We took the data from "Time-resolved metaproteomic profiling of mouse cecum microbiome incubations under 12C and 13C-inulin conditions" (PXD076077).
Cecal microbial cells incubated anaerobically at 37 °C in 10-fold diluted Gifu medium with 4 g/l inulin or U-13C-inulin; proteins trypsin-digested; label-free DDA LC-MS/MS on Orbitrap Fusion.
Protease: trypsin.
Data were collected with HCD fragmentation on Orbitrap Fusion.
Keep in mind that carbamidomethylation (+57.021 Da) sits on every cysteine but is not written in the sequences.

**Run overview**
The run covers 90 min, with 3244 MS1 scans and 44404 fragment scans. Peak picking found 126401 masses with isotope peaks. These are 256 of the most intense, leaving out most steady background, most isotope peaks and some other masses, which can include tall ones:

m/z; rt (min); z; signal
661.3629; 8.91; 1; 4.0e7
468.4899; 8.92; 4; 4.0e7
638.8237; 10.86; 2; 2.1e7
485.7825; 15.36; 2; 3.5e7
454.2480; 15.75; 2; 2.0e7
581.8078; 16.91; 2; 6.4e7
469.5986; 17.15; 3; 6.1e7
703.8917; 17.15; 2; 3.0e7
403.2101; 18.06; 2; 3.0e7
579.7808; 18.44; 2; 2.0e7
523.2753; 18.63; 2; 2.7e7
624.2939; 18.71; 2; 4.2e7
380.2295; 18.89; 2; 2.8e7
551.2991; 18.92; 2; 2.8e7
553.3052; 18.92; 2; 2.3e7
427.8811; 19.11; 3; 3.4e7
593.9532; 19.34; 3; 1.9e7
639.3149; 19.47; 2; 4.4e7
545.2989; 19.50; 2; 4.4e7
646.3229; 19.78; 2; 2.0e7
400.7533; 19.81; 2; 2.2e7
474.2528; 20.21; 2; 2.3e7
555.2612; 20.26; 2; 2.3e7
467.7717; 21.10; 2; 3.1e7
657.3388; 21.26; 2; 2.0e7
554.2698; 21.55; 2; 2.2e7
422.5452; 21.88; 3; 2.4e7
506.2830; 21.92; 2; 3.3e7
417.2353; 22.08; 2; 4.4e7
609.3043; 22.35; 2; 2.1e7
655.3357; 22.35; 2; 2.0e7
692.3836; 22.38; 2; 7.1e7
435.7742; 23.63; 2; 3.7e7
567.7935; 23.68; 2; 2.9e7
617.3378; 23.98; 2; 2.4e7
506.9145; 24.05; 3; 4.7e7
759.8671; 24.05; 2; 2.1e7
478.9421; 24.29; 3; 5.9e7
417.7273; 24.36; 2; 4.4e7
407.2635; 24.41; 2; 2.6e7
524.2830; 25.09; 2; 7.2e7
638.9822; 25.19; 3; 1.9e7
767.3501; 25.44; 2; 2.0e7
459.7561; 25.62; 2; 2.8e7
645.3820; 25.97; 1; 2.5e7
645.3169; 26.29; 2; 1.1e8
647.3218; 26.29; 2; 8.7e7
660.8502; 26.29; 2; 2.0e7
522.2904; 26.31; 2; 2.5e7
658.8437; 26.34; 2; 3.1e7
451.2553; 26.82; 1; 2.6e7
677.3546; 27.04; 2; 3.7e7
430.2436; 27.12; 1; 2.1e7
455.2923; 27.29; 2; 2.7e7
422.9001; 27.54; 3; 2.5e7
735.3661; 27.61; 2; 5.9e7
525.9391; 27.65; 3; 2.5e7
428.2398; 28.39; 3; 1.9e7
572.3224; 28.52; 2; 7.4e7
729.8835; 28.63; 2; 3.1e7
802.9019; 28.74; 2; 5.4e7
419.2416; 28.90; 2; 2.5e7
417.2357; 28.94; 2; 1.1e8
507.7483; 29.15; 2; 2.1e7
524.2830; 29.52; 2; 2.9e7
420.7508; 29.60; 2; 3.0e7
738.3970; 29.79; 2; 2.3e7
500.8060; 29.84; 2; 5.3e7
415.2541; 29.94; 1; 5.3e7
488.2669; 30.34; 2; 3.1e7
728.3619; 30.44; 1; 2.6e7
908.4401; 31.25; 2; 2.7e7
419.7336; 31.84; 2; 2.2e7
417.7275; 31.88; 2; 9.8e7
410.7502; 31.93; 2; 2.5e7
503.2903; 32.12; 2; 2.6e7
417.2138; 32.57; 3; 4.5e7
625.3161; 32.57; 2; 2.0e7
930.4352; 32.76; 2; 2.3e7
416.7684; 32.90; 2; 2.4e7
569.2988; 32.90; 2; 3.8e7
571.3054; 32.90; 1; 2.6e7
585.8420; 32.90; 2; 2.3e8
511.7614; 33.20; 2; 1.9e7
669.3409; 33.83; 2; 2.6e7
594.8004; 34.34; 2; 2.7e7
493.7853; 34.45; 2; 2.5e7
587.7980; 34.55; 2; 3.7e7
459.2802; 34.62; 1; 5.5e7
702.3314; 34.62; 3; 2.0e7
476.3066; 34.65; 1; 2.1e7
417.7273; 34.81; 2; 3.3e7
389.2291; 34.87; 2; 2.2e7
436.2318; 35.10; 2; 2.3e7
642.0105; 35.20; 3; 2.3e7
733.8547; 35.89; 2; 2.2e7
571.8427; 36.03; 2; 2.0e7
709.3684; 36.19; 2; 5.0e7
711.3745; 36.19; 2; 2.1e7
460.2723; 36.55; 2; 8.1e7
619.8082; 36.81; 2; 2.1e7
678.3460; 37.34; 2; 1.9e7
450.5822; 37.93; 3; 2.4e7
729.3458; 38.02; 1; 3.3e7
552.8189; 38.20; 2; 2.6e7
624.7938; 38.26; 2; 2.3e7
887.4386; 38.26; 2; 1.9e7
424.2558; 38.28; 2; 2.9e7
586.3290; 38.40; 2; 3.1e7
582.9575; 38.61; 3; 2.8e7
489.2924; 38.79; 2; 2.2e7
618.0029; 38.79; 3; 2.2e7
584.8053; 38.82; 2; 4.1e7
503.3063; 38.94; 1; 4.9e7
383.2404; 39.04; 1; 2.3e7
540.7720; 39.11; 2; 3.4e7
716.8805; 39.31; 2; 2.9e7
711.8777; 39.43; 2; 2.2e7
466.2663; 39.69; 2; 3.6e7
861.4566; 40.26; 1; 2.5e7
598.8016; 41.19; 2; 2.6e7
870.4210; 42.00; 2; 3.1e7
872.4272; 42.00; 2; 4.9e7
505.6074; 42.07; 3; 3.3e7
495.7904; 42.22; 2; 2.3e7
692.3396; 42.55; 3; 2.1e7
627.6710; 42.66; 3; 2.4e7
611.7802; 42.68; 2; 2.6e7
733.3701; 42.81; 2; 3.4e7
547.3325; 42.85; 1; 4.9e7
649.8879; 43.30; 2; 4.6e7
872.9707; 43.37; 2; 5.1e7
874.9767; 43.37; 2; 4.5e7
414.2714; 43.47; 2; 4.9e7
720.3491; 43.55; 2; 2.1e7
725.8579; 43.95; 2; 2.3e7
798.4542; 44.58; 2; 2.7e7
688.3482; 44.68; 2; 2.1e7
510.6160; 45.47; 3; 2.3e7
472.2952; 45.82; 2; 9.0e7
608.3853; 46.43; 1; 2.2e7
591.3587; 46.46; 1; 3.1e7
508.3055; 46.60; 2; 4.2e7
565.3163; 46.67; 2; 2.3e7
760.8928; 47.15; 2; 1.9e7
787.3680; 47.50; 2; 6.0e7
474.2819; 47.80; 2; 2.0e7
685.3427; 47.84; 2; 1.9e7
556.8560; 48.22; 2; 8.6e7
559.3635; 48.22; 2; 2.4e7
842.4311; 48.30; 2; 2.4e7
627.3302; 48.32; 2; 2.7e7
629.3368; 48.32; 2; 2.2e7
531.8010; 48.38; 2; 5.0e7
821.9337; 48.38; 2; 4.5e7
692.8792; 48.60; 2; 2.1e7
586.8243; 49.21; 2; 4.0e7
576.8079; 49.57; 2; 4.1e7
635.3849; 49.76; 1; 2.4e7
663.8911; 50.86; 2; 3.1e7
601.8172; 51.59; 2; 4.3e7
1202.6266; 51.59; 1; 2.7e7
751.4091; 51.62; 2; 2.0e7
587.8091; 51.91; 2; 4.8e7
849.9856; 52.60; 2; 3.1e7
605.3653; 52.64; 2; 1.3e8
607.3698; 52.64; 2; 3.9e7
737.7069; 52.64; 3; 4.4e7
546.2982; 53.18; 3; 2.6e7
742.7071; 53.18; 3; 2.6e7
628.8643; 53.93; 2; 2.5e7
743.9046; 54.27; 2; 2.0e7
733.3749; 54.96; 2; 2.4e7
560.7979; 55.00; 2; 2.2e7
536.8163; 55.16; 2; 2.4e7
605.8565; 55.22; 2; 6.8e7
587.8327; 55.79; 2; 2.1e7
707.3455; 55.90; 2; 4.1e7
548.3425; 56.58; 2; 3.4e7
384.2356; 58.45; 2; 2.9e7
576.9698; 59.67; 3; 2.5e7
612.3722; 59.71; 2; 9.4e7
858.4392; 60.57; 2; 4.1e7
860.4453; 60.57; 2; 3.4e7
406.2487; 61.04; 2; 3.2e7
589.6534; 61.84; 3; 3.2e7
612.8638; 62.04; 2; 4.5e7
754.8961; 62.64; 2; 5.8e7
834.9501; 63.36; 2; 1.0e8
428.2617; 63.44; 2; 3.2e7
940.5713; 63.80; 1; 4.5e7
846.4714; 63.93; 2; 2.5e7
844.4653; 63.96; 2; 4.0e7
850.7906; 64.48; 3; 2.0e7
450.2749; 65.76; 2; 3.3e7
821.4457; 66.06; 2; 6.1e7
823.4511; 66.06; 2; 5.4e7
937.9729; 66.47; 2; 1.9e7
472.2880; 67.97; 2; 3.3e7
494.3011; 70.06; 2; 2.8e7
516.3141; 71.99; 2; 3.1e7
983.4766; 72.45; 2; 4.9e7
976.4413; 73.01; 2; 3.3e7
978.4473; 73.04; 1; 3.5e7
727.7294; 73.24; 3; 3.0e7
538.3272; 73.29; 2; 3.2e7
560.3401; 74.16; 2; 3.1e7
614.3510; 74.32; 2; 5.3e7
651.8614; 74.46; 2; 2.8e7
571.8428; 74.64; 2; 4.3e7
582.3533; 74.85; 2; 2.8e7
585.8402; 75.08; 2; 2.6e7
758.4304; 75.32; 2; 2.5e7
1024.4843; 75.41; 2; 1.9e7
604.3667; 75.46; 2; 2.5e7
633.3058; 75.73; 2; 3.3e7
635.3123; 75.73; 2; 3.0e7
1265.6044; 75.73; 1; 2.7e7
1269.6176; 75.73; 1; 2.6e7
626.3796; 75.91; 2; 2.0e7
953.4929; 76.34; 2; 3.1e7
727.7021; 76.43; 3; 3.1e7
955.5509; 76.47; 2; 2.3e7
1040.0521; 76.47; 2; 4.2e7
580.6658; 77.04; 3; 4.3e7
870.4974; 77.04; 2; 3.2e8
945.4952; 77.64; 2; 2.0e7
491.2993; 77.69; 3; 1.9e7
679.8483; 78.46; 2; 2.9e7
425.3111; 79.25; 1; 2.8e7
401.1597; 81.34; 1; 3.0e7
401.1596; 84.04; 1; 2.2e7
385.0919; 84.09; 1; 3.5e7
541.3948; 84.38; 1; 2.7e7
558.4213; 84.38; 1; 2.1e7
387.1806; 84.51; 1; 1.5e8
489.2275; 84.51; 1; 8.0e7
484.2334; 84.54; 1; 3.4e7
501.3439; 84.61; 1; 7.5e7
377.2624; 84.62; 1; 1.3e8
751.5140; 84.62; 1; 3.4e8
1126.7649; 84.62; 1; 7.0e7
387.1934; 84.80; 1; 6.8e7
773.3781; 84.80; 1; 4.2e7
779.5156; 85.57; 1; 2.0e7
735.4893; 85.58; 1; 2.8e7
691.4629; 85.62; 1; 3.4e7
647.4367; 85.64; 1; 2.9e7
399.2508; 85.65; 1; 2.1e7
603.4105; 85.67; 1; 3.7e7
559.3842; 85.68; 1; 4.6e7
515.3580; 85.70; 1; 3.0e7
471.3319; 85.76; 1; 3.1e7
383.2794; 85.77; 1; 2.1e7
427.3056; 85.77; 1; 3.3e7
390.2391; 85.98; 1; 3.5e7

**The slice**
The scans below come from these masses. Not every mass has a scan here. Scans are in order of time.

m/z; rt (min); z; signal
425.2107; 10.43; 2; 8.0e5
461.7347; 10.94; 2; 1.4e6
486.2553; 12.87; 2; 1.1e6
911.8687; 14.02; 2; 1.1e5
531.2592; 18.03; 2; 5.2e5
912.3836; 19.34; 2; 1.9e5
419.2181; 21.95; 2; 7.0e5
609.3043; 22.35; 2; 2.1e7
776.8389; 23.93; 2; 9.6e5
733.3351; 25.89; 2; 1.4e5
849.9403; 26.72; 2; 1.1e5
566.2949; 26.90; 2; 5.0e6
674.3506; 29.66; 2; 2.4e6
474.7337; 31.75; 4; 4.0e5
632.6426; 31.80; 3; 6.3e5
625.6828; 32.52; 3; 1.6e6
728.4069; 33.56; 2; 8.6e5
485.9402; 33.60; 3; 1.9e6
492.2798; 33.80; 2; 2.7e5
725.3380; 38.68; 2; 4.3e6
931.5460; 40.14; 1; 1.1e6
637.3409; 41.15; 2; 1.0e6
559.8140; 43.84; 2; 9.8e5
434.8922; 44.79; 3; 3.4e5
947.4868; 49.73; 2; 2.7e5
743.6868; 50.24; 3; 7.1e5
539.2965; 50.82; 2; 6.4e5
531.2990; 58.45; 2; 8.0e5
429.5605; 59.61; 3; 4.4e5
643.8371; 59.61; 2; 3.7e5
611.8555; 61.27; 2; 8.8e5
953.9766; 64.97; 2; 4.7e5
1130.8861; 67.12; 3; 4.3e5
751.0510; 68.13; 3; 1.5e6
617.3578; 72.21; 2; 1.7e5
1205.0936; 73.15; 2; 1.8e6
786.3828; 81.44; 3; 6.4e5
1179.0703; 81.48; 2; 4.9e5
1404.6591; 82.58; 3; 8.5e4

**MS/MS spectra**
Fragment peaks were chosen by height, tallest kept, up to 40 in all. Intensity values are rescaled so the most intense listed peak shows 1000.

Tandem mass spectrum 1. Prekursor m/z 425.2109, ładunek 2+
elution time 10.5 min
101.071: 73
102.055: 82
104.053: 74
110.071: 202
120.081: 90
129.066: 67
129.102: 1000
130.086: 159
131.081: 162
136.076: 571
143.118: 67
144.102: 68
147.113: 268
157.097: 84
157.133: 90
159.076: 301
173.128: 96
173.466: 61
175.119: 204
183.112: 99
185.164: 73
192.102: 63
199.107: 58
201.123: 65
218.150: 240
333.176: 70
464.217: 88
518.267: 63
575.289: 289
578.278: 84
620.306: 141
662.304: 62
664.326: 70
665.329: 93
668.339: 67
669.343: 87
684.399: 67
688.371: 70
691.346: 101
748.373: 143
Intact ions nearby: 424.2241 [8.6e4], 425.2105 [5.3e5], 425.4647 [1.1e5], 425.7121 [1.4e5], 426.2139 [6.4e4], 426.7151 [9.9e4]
Leading candidate: TGAGVMDAK (99%)
Peaks accounted for: imm. M (104.05), y1-H2O (129.10), y1-NH3 (130.09), a2 (131.08), y1 (147.11), b2 (159.08), y2-NH3 (201.12), y2 (218.15), y3 (333.18), y4 (464.22), y6 (620.31), y7 (691.35)

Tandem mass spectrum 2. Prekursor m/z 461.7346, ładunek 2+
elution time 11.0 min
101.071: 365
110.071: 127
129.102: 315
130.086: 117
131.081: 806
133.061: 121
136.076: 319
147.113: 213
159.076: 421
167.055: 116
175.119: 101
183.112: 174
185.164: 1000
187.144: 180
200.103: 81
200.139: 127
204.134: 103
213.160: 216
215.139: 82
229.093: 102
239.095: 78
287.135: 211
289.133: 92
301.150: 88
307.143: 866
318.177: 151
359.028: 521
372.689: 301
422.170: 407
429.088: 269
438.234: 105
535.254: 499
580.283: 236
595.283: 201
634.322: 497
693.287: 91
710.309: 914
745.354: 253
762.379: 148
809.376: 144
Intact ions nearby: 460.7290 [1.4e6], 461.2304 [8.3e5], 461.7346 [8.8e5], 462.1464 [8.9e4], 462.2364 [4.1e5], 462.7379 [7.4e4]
Leading candidate: LVDGGYNGK (99%)
Peaks accounted for: y1-H2O (129.10), y1-NH3 (130.09), imm. Y (136.08), y1 (147.11), a2 (185.16), y2 (204.13), b2 (213.16), y3-NH3 (301.15), y3 (318.18), y6 (595.28), y7-NH3 (693.29), y7 (710.31), y8 (809.38)

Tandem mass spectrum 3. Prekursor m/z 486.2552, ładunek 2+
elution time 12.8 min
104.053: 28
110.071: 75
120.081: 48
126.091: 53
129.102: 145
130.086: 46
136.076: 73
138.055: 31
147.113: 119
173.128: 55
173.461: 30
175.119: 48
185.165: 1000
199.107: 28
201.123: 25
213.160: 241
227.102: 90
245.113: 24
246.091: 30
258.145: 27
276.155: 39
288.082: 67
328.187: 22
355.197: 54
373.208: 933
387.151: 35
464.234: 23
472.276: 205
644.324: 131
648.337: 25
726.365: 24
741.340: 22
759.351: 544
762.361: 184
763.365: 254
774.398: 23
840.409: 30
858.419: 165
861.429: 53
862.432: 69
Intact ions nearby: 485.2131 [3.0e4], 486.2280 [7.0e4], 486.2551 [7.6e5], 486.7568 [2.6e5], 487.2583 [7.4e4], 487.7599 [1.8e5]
Leading candidate: IVDGDVPEK (99%)
Peaks accounted for: y1-H2O (129.10), y1-NH3 (130.09), y1 (147.11), a2 (185.17), internal PE-CO (199.11), b2 (213.16), internal PE (227.10), y2-H2O (258.15), y2 (276.16), internal DGD (288.08), b3 (328.19), y3-H2O (355.20), y3 (373.21), internal VDGD (387.15), y4 (472.28), y6 (644.32), y7-H2O (741.34), y7 (759.35), y8-H2O (840.41), y8 (858.42)

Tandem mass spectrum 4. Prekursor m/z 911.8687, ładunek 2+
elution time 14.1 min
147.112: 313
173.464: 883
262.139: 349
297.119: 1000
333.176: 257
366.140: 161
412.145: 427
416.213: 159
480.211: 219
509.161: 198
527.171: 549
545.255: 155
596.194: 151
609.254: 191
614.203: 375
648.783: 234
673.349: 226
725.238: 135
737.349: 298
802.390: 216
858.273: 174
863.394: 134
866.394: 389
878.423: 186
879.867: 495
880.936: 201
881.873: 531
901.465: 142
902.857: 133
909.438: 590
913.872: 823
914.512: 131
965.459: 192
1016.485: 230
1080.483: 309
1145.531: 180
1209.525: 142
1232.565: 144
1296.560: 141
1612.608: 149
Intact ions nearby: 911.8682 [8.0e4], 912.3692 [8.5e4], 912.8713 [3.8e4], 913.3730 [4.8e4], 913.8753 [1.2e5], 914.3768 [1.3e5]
Leading candidate: (pyro)-QGQDDSEDVEKEM(ox)ADK (99%)
Peaks accounted for: y1 (147.11), y2 (262.14), b3 (297.12), y3 (333.18), b4 (412.15), y4-CH4SO (416.21), y4 (480.21), b5-H2O (509.16), b5 (527.17), y5-CH4SO (545.26), b6-H2O (596.19), y5 (609.25), b6 (614.20), y11++ (648.78), y6-CH4SO (673.35), b7-H2O (725.24), y6 (737.35), y7-CH4SO (802.39), b8 (858.27), y7 (866.39), parent-CH4SO++ (879.87), y8-CH4SO (901.47), parent-H2O++ (902.86), y8 (965.46), y9-CH4SO (1016.49), y9 (1080.48), y10-CH4SO (1145.53), y10 (1209.53), y11-CH4SO (1232.57), y11 (1296.56)

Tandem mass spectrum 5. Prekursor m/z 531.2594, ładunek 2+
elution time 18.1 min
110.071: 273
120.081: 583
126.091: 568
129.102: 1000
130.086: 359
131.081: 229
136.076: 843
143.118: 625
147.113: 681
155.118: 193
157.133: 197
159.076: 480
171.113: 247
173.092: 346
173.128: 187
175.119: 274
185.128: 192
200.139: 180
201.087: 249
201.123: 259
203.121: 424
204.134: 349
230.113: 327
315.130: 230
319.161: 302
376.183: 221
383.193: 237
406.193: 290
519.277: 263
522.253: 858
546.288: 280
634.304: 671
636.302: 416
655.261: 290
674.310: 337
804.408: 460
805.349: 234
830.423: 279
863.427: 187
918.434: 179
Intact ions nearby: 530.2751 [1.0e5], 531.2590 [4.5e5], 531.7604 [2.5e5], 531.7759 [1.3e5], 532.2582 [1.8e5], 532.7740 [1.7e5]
Leading candidate: QEGIDLSGDK (99%)
Peaks accounted for: y1-H2O (129.10), y1-NH3 (130.09), y1 (147.11), a2 (230.11), b3 (315.13), y3 (319.16), y4 (406.19), y5 (519.28), parent-H2O++ (522.25), y6 (634.30), y8 (804.41)

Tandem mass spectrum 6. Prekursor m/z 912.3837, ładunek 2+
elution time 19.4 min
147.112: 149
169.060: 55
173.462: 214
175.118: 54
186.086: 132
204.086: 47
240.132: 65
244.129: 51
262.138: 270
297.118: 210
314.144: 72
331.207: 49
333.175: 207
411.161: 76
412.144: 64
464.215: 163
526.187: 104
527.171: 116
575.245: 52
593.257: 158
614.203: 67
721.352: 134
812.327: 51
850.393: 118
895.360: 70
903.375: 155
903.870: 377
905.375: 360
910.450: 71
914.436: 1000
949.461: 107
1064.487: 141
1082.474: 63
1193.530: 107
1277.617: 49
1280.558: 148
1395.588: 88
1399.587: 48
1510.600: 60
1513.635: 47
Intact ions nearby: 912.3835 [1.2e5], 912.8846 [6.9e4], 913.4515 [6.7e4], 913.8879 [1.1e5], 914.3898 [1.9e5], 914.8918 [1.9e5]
Compared with scan 4, this peptide measures about 1.03 Da heavier. The peaks in common include that scan's y1, y2 and y3.
Leading candidate: QGQDDSEDVEKEMADK (99%)
Peaks accounted for: y1 (147.11), b2-NH3 (169.06), b2 (186.09), y2-H2O (244.13), y2 (262.14), b3-NH3 (297.12), b3 (314.14), y3 (333.18), b4-H2O (411.16), b4-NH3 (412.14), y4 (464.22), b5-H2O (526.19), b5-NH3 (527.17), y5-H2O (575.25), y5 (593.26), b6-NH3 (614.20), y6 (721.35), y7 (850.39), parent-H2O++ (903.38), parent-NH3++ (903.87), y8 (949.46), y9 (1064.49), y10 (1193.53), y11 (1280.56), y12 (1395.59), y13 (1510.60)

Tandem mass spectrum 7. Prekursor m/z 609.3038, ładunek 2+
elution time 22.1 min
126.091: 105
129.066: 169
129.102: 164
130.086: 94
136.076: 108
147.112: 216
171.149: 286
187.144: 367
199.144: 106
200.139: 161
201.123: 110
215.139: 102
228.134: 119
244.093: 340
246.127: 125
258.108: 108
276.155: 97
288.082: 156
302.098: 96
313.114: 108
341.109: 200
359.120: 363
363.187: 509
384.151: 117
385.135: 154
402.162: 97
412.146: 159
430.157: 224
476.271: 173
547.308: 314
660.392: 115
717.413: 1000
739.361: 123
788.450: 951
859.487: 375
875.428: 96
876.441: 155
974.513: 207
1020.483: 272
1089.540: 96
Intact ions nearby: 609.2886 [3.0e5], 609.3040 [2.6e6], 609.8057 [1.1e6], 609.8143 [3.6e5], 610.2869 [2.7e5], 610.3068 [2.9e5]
Leading candidate: AGDDAAGLALSEK (75%); alternatively AGDDAAGLAISEK (20%)
Mass alone cannot separate the I and L versions.
Fragments explained for the first candidate: b2 (129.07), y1-H2O (129.10), y1-NH3 (130.09), y1 (147.11), internal LS (201.12), b3 (244.09), internal DAA (258.11), y2 (276.16), internal GDD (288.08), internal DDA (302.10), b4-H2O (341.11), b4 (359.12), y3 (363.19), a5 (402.16), b5-H2O (412.15), b5 (430.16), y4 (476.27), y5 (547.31), y6 (660.39), y7 (717.41), y8 (788.45), y9 (859.49), y10 (974.51), y11 (1089.54)

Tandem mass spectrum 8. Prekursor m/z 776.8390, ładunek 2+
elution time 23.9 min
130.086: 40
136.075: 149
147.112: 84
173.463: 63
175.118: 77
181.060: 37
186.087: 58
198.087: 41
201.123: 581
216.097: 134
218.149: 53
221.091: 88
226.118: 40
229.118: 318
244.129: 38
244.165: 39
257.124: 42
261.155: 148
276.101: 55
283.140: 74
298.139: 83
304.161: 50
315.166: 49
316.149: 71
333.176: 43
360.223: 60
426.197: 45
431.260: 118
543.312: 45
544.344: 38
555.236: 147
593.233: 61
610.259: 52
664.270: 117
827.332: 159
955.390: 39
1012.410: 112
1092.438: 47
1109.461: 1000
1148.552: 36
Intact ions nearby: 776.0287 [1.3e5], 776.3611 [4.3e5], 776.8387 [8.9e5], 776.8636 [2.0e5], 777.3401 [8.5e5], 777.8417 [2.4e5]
Leading candidate: DLSQPGQYACEER (99%)
Peaks accounted for: imm. Y (136.08), y1 (175.12), internal GQ (186.09), internal SQ-H2O (198.09), a2 (201.12), internal SQ (216.10), internal QP (226.12), b2 (229.12), internal QPG (283.14), b3-H2O (298.14), y2 (304.16), b3 (316.15), b4-H2O (426.20), y9++ (555.24), y4 (593.23), y10-H2O++ (610.26), y5 (664.27), y6 (827.33), y7 (955.39), y8 (1012.41), y9-NH3 (1092.44), y9 (1109.46)
Likely co-fragmented peptide: AGM(ox)QDSECIIAVNK [z=2] - y1 (147.11), y2 (261.16), b3 (276.10), y3 (360.22), y4 (431.26), y5 (544.34), y10 (1148.55)

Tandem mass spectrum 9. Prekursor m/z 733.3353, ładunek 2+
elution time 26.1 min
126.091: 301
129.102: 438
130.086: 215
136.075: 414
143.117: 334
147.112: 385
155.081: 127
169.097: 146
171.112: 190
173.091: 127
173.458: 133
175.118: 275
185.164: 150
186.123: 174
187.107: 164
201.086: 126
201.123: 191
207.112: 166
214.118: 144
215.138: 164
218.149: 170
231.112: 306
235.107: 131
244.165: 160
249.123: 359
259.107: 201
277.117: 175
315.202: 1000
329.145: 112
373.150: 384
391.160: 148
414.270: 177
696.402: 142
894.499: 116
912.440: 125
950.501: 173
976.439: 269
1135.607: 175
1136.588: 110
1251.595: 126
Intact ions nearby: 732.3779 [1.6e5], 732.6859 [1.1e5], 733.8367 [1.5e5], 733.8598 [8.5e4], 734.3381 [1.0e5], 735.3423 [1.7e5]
Leading candidate: EFNVDNM(ox)GEVPAK (99%)
Peaks accounted for: y1-H2O (129.10), y1-NH3 (130.09), y1 (147.11), internal PA (169.10), internal NV-CO (186.12), y2-NH3 (201.12), internal NV (214.12), y2 (218.15), a2 (249.12), b2-H2O (259.11), b2 (277.12), y3 (315.20), internal NVD (329.15), b3-H2O (373.15), b3 (391.16), y4 (414.27), y9-CH4SO (912.44), y9 (976.44)

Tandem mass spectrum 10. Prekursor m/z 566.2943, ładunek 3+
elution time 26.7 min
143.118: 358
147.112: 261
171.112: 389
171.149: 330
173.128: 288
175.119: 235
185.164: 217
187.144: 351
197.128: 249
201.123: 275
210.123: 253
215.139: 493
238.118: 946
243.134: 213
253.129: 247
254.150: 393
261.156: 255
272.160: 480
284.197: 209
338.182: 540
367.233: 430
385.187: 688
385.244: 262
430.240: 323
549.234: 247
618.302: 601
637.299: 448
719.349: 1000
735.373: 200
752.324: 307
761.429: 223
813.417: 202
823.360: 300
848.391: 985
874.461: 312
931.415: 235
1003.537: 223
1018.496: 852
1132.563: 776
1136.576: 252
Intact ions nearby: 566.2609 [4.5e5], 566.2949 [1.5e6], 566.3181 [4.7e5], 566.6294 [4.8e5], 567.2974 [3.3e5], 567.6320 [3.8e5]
Leading candidate: AGVTVHPVIADSGTMGGK (99%)
Peaks accounted for: y1 (147.11), b3-H2O (210.12), y5-H2O++ (238.12), y3 (261.16), internal TVH (338.18), y7 (637.30), y15++ (735.37), y8 (752.32), b8 (761.43), y17++ (813.42), y9 (823.36), y12 (1132.56)
Likely co-fragmented peptide: IGIETGMGPTR [z=2] - b2 (171.11), y1 (175.12), b3 (284.20), y4 (430.24), y6 (618.30), y7 (719.35), y8 (848.39), y10 (1018.50)

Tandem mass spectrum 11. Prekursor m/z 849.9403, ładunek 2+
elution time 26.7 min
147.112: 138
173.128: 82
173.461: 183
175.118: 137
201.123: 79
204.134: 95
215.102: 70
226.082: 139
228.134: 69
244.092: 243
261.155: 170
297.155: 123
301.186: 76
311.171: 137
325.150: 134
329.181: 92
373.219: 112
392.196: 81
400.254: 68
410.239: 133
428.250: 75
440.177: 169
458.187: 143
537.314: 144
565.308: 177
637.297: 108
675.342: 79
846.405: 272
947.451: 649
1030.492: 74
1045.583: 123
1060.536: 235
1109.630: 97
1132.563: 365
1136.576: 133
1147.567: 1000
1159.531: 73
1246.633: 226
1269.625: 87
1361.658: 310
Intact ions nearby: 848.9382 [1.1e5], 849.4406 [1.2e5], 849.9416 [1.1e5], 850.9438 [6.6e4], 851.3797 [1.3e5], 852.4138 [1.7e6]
Leading candidate: AGVTVHPVIADSGTMGGK as its M+2 isotope (99%)
Peaks accounted for: y1 (147.11), y2 (204.13), b3 (228.13), y3 (261.16), a4 (301.19), b4-H2O (311.17), b4 (329.18), y4 (392.20), a5 (400.25), b5-H2O (410.24), b5 (428.25), a6 (537.31), b6 (565.31), y7 (637.30), y12 (1132.56), y13 (1269.63)

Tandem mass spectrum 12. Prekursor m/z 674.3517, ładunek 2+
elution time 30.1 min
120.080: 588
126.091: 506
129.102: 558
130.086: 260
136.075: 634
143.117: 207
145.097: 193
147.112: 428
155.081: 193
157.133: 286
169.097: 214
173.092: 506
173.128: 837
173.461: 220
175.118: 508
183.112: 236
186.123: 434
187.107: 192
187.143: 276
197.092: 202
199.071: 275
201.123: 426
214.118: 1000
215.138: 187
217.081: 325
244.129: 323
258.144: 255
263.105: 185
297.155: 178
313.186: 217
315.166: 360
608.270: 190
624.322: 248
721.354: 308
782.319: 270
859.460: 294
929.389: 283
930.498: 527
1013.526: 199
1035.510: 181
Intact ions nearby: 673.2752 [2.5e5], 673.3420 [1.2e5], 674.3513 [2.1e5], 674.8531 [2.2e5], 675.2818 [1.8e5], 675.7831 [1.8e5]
Leading candidate: VNVNTVLAM(ox)DQK (90%)
Peaks accounted for: y1-H2O (129.10), y1-NH3 (130.09), y1 (147.11), a2 (186.12), b2-NH3 (197.09), b2 (214.12), y2-NH3 (258.14), internal VNT-H2O (297.16), b3 (313.19), internal VNT (315.17), y5 (608.27), y6 (721.35), y9 (1035.51)

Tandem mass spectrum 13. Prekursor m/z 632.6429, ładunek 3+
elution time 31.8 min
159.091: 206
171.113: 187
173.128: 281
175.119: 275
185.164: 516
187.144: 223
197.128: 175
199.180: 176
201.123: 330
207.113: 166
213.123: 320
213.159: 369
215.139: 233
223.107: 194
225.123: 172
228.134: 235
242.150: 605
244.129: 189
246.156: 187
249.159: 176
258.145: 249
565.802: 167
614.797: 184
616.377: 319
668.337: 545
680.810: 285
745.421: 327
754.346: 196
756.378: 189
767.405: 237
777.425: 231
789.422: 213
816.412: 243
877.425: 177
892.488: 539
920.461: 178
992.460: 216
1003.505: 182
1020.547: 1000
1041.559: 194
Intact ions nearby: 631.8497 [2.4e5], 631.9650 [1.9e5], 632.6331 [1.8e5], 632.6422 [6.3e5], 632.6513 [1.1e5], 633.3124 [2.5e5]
Leading candidate: GIRPEDVHDEPDFIEK (90%)
Peaks accounted for: b2 (171.11), y2-H2O (258.15), y10++ (614.80), b6 (668.34), b12++ (680.81), b13++ (754.35), b7 (767.41), y7 (877.43), y8 (992.46)

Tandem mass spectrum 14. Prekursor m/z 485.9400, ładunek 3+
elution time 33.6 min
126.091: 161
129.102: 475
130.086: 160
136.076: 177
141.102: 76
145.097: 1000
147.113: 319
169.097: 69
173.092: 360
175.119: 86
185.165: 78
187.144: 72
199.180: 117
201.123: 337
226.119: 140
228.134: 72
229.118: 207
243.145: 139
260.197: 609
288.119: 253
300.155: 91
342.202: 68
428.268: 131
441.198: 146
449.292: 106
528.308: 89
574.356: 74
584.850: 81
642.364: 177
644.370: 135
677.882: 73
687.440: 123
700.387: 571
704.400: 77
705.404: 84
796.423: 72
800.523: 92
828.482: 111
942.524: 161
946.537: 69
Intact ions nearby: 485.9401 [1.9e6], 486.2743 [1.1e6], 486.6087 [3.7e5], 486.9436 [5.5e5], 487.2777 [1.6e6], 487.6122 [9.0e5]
Leading candidate: TADLLNKPVEDLK (99%)
Peaks accounted for: y1-H2O (129.10), y1-NH3 (130.09), a2 (145.10), y1 (147.11), b2 (173.09), internal DL-CO (201.12), internal LN (228.13), internal DL (229.12), internal NK (243.15), y2 (260.20), b3 (288.12), internal ADL (300.16), internal DLL (342.20), internal PVED (441.20), y9++ (528.31), y10++ (584.85), y11++ (642.36), y12++ (677.88), y6 (700.39), y7 (828.48), y8 (942.52)

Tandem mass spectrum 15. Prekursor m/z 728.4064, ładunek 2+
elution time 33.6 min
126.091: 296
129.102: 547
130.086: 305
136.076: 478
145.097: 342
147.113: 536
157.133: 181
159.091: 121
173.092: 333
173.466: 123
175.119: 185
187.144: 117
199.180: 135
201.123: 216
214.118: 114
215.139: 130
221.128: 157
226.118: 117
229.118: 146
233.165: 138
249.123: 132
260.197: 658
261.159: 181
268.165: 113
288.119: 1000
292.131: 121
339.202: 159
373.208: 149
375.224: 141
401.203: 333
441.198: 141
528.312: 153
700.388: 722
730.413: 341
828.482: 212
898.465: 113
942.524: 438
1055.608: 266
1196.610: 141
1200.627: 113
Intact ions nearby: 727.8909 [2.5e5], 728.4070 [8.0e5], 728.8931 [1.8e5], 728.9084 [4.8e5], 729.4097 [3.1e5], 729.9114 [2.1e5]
The same neutral mass as scan 14, at another charge and at about the same time. Recurring here: that scan's b2, b3, y1, y2, y6, y7, y8 and y9++.
Leading candidate: TADLLNKPVEDLK (99%)
Peaks accounted for: y1-H2O (129.10), y1-NH3 (130.09), a2 (145.10), y1 (147.11), b2 (173.09), internal DL-CO (201.12), internal DL (229.12), y2 (260.20), b3 (288.12), a4 (373.21), y3 (375.22), b4 (401.20), internal PVED (441.20), y9++ (528.31), y6 (700.39), y7 (828.48), y8 (942.52), y9 (1055.61), b11 (1196.61)

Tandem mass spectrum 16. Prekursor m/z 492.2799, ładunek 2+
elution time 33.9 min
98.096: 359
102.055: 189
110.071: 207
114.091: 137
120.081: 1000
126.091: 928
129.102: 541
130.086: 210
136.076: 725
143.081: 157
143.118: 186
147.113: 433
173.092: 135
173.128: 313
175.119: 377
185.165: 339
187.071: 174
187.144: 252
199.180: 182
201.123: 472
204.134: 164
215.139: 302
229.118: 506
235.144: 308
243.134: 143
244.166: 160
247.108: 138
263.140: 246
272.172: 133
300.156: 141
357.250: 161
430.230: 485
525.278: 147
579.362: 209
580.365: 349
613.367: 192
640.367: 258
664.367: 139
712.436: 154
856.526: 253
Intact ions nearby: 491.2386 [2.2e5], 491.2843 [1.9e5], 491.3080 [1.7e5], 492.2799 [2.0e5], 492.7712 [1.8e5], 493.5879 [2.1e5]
Leading candidate: AAEVDLIPR (55%); alternatively AAEVDIIPR (25%)
Mass alone cannot separate the I and L versions.
Fragments explained for the first candidate: imm. E (102.06), b2 (143.08), y1 (175.12), y2 (272.17), y5 (613.37), y6 (712.44)

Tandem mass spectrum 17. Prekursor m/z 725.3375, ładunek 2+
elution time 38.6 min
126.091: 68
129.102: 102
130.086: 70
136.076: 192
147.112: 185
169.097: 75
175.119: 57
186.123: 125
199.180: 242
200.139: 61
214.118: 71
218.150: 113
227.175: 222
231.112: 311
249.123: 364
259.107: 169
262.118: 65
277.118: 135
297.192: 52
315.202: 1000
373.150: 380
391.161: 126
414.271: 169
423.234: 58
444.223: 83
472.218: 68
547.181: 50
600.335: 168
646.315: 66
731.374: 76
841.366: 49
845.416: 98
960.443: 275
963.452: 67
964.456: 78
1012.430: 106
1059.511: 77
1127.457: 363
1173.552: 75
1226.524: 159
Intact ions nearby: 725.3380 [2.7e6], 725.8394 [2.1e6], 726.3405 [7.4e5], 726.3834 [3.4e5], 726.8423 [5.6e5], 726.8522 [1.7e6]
Against scan 9, the neutral mass is about 16.00 Da lighter. Shared peaks include that scan's b2, b3, y1, y2, y3 and y4. Moved by the same mass: scan 9's y9 to 960.44.
Leading candidate: EFNVDNMGEVPAK (99%)
Peaks accounted for: y1-H2O (129.10), y1-NH3 (130.09), y1 (147.11), internal PA (169.10), internal NV-CO (186.12), y2-H2O (200.14), internal NV (214.12), y2 (218.15), a2 (249.12), b2-H2O (259.11), internal FN (262.12), b2 (277.12), y3-H2O (297.19), y3 (315.20), b3-H2O (373.15), b3 (391.16), y4 (414.27), b4-H2O (472.22), y6 (600.34), y7 (731.37), y8 (845.42), y9 (960.44), y10 (1059.51), y11 (1173.55)

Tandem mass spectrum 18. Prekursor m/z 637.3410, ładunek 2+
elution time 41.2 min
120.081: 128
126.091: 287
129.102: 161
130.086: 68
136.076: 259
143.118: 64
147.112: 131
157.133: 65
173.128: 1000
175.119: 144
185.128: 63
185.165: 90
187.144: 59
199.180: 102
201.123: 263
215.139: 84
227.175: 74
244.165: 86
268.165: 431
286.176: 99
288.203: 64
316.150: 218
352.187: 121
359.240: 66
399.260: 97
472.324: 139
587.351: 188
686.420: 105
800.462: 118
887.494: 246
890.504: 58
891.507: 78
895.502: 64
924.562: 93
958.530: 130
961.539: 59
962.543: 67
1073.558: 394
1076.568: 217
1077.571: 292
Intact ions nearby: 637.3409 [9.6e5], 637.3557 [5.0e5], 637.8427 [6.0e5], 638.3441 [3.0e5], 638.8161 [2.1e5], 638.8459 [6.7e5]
Leading candidate: SIDASNVDLAIR (99%)
Peaks accounted for: internal LA-CO (157.13), a2 (173.13), y1 (175.12), internal LA (185.13), b2 (201.12), y2 (288.20), b3 (316.15), y3 (359.24), y4 (472.32), y5 (587.35), y6 (686.42), y7 (800.46), y8 (887.49), y9 (958.53), y10 (1073.56)

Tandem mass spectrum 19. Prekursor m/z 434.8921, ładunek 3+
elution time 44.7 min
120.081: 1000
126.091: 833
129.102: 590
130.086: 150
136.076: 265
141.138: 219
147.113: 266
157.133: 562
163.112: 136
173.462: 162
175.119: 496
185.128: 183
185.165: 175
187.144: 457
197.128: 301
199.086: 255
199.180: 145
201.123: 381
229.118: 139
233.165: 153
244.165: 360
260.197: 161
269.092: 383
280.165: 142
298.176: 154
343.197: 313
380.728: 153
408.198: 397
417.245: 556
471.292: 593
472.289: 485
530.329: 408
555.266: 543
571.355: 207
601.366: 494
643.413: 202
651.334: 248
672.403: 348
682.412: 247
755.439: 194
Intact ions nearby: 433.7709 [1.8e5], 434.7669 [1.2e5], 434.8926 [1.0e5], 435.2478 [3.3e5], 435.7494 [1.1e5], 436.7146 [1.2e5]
Leading candidate: HGVNFM(ox)ALLER (99%)
Peaks accounted for: imm. F (120.08), y1 (175.12), b4 (408.20), y3 (417.25), y4 (530.33), b5 (555.27), y5 (601.37)

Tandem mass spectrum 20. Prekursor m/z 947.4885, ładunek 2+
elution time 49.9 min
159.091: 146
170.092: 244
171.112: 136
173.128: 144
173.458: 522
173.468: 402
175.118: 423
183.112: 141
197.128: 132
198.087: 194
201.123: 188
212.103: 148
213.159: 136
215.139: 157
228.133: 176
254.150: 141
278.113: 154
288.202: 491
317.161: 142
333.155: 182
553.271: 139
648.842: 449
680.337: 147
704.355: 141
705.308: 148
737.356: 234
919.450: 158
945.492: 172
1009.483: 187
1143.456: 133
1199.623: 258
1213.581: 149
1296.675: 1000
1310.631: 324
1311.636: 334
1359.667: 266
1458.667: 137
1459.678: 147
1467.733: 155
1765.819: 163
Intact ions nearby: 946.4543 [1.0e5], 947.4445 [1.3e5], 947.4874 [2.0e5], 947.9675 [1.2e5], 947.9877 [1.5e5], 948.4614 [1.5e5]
Leading candidate: GIGAGAGNPPALVDETADIR (90%)
Peaks accounted for: b2 (171.11), y1 (175.12), b3 (228.13), y2 (288.20), y12++ (648.84), y6 (704.36), y11 (1199.62), y12 (1296.68), y14 (1467.73)

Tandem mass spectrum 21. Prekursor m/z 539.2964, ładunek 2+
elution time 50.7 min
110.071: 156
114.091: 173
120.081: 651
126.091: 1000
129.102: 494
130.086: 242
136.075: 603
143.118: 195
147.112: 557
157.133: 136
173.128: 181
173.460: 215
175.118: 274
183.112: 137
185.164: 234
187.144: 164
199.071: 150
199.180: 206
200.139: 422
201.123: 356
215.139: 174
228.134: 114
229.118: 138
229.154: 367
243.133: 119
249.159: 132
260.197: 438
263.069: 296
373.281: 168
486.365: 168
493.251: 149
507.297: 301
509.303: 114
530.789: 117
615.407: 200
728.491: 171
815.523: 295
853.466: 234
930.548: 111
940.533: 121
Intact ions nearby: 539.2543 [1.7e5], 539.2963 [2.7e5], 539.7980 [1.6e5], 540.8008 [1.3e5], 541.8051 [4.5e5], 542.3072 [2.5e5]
Leading candidate: M(ox)DSLELILK (99%)
Peaks accounted for: y1-H2O (129.10), y1-NH3 (130.09), y1 (147.11), b2-CH4SO (199.07), y2 (260.20), b2 (263.07), y3 (373.28), y4 (486.37), parent-CH4SO++ (507.30), y5 (615.41), y6 (728.49), y7 (815.52), y8 (930.55)

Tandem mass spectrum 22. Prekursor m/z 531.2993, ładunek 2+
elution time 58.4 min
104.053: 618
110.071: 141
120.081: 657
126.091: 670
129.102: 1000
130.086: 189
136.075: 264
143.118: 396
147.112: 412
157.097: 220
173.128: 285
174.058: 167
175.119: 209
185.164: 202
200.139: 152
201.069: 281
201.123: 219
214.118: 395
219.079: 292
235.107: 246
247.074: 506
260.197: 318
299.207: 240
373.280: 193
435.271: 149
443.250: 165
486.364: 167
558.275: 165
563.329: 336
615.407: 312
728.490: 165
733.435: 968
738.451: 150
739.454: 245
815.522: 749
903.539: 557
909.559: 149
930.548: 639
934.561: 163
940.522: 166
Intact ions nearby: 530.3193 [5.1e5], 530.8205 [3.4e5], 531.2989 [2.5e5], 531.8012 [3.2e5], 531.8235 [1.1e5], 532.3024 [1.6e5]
Against scan 21, the neutral mass is about 15.99 Da lighter. Recurring here: scan 21's y1, y2, y3, y4, y5, y6, y7 and y8. Shifted by that mass: that scan's b2 to 247.07.
Leading candidate: MDSLELILK (99%)
Peaks accounted for: imm. M (104.05), y1-H2O (129.10), y1-NH3 (130.09), y1 (147.11), a2 (219.08), b2 (247.07), y2 (260.20), y3 (373.28), internal SLEL (443.25), y4 (486.36), y5 (615.41), y6 (728.49), y7 (815.52), y8 (930.55)
Likely co-fragmented peptide: GVGLGIQFLR [z=2] - b2 (157.10), y1 (175.12), b3 (214.12), y3 (435.27), y4 (563.33), y6 (733.44), y8 (903.54)

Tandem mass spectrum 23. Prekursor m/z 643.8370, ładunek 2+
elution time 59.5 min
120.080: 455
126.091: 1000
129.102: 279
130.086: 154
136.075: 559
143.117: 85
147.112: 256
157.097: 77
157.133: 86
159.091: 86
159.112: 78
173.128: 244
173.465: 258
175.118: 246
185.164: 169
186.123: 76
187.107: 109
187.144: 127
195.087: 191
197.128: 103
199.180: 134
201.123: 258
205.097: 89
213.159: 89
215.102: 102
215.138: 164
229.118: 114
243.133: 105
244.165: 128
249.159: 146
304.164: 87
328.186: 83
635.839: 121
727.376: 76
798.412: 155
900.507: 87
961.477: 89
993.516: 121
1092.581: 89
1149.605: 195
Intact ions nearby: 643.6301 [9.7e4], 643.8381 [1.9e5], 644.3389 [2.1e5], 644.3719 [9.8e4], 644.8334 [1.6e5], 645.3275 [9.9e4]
Leading candidate: HGVNFMALLER (99%)
Peaks accounted for: imm. F (120.08), y1 (175.12), b2 (195.09), y2 (304.16), y8 (993.52), y9 (1092.58), y10 (1149.61)
Likely co-fragmented peptide: VDLYAAYQAFK [z=2] - y1 (147.11), b2 (215.10), b3 (328.19), y6 (727.38), y7 (798.41), y8 (961.48)

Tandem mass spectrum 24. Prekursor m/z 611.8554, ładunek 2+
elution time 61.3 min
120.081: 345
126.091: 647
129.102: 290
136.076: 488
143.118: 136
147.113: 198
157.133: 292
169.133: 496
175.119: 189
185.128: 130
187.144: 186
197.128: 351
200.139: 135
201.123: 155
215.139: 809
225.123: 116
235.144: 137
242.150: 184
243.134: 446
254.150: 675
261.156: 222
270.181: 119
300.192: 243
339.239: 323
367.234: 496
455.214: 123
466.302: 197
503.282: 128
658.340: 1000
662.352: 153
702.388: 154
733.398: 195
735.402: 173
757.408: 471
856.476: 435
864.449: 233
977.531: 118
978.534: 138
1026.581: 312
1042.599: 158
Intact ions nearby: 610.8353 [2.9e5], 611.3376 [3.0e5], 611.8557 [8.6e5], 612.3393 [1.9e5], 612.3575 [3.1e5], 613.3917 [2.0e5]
Leading candidate: unassigned

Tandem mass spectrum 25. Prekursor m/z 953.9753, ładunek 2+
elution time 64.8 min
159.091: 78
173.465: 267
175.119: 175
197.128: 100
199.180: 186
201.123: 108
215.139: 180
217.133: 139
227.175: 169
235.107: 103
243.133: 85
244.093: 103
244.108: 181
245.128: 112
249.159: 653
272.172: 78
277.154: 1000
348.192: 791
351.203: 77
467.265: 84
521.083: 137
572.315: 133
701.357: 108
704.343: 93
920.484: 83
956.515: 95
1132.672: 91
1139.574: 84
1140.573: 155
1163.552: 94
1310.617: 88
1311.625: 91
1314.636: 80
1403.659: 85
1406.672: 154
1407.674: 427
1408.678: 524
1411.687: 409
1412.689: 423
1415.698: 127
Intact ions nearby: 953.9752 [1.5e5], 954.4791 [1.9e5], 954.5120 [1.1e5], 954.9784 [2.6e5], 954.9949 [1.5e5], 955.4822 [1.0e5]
Leading candidate: no confident match

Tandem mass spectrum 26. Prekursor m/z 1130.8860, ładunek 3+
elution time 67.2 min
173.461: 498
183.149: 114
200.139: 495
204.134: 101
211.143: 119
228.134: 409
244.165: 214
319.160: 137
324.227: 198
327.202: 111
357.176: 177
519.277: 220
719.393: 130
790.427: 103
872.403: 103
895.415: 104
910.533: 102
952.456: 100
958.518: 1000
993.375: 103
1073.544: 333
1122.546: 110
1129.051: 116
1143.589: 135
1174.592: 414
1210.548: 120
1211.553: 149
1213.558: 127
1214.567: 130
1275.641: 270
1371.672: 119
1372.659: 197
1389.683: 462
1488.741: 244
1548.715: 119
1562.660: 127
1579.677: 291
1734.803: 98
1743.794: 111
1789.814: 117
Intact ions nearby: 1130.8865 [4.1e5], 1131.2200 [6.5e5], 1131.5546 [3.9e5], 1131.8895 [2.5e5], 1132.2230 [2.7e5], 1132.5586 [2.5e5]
Leading candidate: NLEDDENYDETKLPIIVNTTDPAATVTVDGK (99%)
Peaks accounted for: internal LP-CO (183.15), a2 (200.14), y2 (204.13), internal LP (211.14), b2 (228.13), y3 (319.16), internal LPI (324.23), internal IVN (327.20), b3 (357.18), y5 (519.28), y7 (719.39), y8 (790.43), b15++ (895.42), y10 (958.52), b8 (993.38), y11 (1073.54), y12 (1174.59), y13 (1275.64), y14-H2O (1371.67), y14-NH3 (1372.66), y14 (1389.68), y15 (1488.74), b13-NH3 (1562.66), b13 (1579.68), b15 (1789.81)

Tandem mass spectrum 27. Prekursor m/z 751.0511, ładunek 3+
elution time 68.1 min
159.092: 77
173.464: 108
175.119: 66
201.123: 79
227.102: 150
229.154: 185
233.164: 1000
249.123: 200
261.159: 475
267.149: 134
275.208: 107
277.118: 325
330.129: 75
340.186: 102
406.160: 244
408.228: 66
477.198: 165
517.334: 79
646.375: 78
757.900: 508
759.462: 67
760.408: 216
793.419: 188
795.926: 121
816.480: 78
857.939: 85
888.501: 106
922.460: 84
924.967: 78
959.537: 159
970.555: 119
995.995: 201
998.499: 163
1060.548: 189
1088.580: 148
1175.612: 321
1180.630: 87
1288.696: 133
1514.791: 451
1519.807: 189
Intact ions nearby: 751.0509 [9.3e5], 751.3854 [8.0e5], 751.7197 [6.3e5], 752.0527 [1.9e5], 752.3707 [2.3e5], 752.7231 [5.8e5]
Leading candidate: none found

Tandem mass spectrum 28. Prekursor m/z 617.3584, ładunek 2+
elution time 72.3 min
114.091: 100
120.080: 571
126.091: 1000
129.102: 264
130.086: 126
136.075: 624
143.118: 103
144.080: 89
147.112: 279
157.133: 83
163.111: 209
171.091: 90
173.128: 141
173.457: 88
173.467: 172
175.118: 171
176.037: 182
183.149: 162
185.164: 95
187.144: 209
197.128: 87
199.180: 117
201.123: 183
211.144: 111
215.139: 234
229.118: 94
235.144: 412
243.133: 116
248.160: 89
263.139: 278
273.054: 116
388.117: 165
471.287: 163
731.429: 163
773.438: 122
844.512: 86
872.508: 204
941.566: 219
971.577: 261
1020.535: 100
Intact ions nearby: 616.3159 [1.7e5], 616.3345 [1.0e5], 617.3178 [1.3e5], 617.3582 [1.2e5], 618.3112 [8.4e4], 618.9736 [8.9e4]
Leading candidate: VYVVDVLEGLK (90%)
Peaks accounted for: y1-H2O (129.10), y1-NH3 (130.09), imm. Y (136.08), y1 (147.11), a2 (235.14), b2 (263.14), y7 (773.44), y8 (872.51), y9 (971.58)

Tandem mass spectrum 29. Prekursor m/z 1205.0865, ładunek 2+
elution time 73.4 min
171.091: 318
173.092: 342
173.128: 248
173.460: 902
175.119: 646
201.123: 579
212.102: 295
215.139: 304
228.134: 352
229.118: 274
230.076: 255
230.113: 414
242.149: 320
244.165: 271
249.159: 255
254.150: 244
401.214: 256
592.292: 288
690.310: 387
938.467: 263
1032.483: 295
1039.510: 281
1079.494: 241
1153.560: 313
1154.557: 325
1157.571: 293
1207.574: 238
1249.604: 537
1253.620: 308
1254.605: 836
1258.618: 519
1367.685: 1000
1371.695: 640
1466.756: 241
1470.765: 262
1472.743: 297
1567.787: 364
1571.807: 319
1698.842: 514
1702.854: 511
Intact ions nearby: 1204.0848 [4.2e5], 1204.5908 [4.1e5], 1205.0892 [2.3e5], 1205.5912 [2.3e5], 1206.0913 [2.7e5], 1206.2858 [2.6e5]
Leading candidate: AGYDTTVMTVITNTTSYANVQR as its M+3 isotope (90%)
Peaks accounted for: y1 (175.12), b7-H2O (690.31), y8 (938.47), y9 (1039.51), y10 (1153.56), y10 M+1 (1154.56), y11 (1254.61), y12 (1367.69), y13 (1466.76), y15 (1698.84)

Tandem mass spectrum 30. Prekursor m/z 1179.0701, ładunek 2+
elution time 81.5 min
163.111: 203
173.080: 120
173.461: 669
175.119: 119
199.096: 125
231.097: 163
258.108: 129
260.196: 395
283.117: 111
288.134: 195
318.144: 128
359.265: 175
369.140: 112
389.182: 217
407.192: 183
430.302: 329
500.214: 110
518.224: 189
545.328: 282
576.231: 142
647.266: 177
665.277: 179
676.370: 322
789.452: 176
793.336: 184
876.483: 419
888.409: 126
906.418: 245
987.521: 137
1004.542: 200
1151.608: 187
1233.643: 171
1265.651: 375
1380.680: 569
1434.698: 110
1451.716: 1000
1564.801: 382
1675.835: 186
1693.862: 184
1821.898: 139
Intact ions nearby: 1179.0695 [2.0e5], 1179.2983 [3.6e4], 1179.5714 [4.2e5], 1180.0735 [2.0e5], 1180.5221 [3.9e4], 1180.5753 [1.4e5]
Leading candidate: ASFTEEQLSDNFQAIMDAIVK (98%)
Peaks accounted for: internal TE (231.10), internal EQ (258.11), b3-H2O (288.13), y3 (359.27), b4-H2O (389.18), b4 (407.19), y4 (430.30), b5-H2O (518.22), y5 (545.33), b6-H2O (647.27), b6 (665.28), y6 (676.37), y7 (789.45), b7 (793.34), b8-H2O (888.41), b8 (906.42), y13-NH3 (1434.70), y13 (1451.72), y14 (1564.80), y15-NH3 (1675.84), y16 (1821.90)

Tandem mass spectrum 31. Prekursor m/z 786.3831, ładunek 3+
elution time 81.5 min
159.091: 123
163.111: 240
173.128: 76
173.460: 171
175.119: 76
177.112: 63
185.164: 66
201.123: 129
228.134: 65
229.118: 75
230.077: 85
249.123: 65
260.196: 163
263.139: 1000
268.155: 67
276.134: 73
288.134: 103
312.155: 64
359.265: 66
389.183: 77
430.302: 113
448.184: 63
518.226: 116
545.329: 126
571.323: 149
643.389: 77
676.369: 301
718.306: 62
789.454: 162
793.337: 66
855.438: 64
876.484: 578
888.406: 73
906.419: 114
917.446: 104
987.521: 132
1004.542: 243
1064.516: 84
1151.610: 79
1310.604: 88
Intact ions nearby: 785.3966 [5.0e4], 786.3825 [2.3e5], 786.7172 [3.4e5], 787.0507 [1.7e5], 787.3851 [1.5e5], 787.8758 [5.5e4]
The same neutral mass as scan 30, at another charge and at about the same time. The peaks in common include that scan's b7, b8, y3, y4, y5, y6 and y7.
Leading candidate: ASFTEEQLSDNFQAIMDAIVK (90%)
Peaks accounted for: b3-H2O (288.13), y3 (359.27), b4-H2O (389.18), y4 (430.30), b5-H2O (518.23), y5 (545.33), y6 (676.37), y7 (789.45), b7 (793.34), b8-H2O (888.41), b8 (906.42)

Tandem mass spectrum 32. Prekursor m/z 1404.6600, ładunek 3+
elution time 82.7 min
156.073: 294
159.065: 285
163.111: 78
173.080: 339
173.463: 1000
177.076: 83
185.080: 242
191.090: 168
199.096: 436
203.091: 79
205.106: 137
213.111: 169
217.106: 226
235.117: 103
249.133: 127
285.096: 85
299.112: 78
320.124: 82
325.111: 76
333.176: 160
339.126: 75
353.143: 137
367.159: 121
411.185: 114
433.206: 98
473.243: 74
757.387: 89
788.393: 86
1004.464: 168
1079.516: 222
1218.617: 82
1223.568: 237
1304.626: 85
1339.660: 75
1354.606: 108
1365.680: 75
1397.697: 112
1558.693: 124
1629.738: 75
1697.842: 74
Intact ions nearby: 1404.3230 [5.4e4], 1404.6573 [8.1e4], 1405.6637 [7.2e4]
Leading candidate: DGFIQQVDTPQNLYEFPVNEFVAGFMGSPQM(ox)NFIDAK as its M+2 isotope (90%)
Peaks accounted for: b3 (320.12), y3 (333.18), b4 (433.21), b7 (788.39), b9 (1004.46), y9 (1079.52), y11 (1223.57), y12 (1354.61), y14 (1558.69), y15 (1629.74)

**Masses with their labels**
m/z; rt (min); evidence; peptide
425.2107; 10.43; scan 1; TGAGVMDAK
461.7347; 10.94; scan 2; LVDGGYNGK
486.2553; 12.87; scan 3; IVDGDVPEK
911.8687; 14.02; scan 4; (pyro)-QGQDDSEDVEKEM(ox)ADK
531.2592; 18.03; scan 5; QEGIDLSGDK
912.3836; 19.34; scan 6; QGQDDSEDVEKEMADK
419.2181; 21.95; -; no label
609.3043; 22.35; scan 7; AGDDAAGLALSEK (I or L uncertain)
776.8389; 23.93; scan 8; DLSQPGQYACEER
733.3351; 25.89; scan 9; EFNVDNM(ox)GEVPAK
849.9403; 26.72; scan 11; AGVTVHPVIADSGTMGGK as its M+2 isotope
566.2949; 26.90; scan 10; AGVTVHPVIADSGTMGGK
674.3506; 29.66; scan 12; VNVNTVLAM(ox)DQK
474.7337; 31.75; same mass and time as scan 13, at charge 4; GIRPEDVHDEPDFIEK
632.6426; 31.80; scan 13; GIRPEDVHDEPDFIEK
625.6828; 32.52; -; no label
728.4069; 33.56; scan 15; TADLLNKPVEDLK
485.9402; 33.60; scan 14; TADLLNKPVEDLK
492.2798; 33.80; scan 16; AAEVDLIPR (uncertain)
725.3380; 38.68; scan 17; EFNVDNMGEVPAK
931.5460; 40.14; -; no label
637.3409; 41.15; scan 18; SIDASNVDLAIR
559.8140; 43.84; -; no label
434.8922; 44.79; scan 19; HGVNFM(ox)ALLER
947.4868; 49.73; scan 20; GIGAGAGNPPALVDETADIR
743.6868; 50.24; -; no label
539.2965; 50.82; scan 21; M(ox)DSLELILK
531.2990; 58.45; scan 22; MDSLELILK
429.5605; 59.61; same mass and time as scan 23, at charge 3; HGVNFMALLER
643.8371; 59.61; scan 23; HGVNFMALLER
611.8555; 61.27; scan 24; no label
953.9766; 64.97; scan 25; no label
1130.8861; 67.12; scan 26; NLEDDENYDETKLPIIVNTTDPAATVTVDGK
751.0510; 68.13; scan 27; no label
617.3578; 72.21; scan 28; VYVVDVLEGLK
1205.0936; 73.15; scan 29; AGYDTTVMTVITNTTSYANVQR as its M+3 isotope
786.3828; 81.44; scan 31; ASFTEEQLSDNFQAIMDAIVK
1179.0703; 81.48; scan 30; ASFTEEQLSDNFQAIMDAIVK
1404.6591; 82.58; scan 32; DGFIQQVDTPQNLYEFPVNEFVAGFMGSPQM(ox)NFIDAK as its M+2 isotope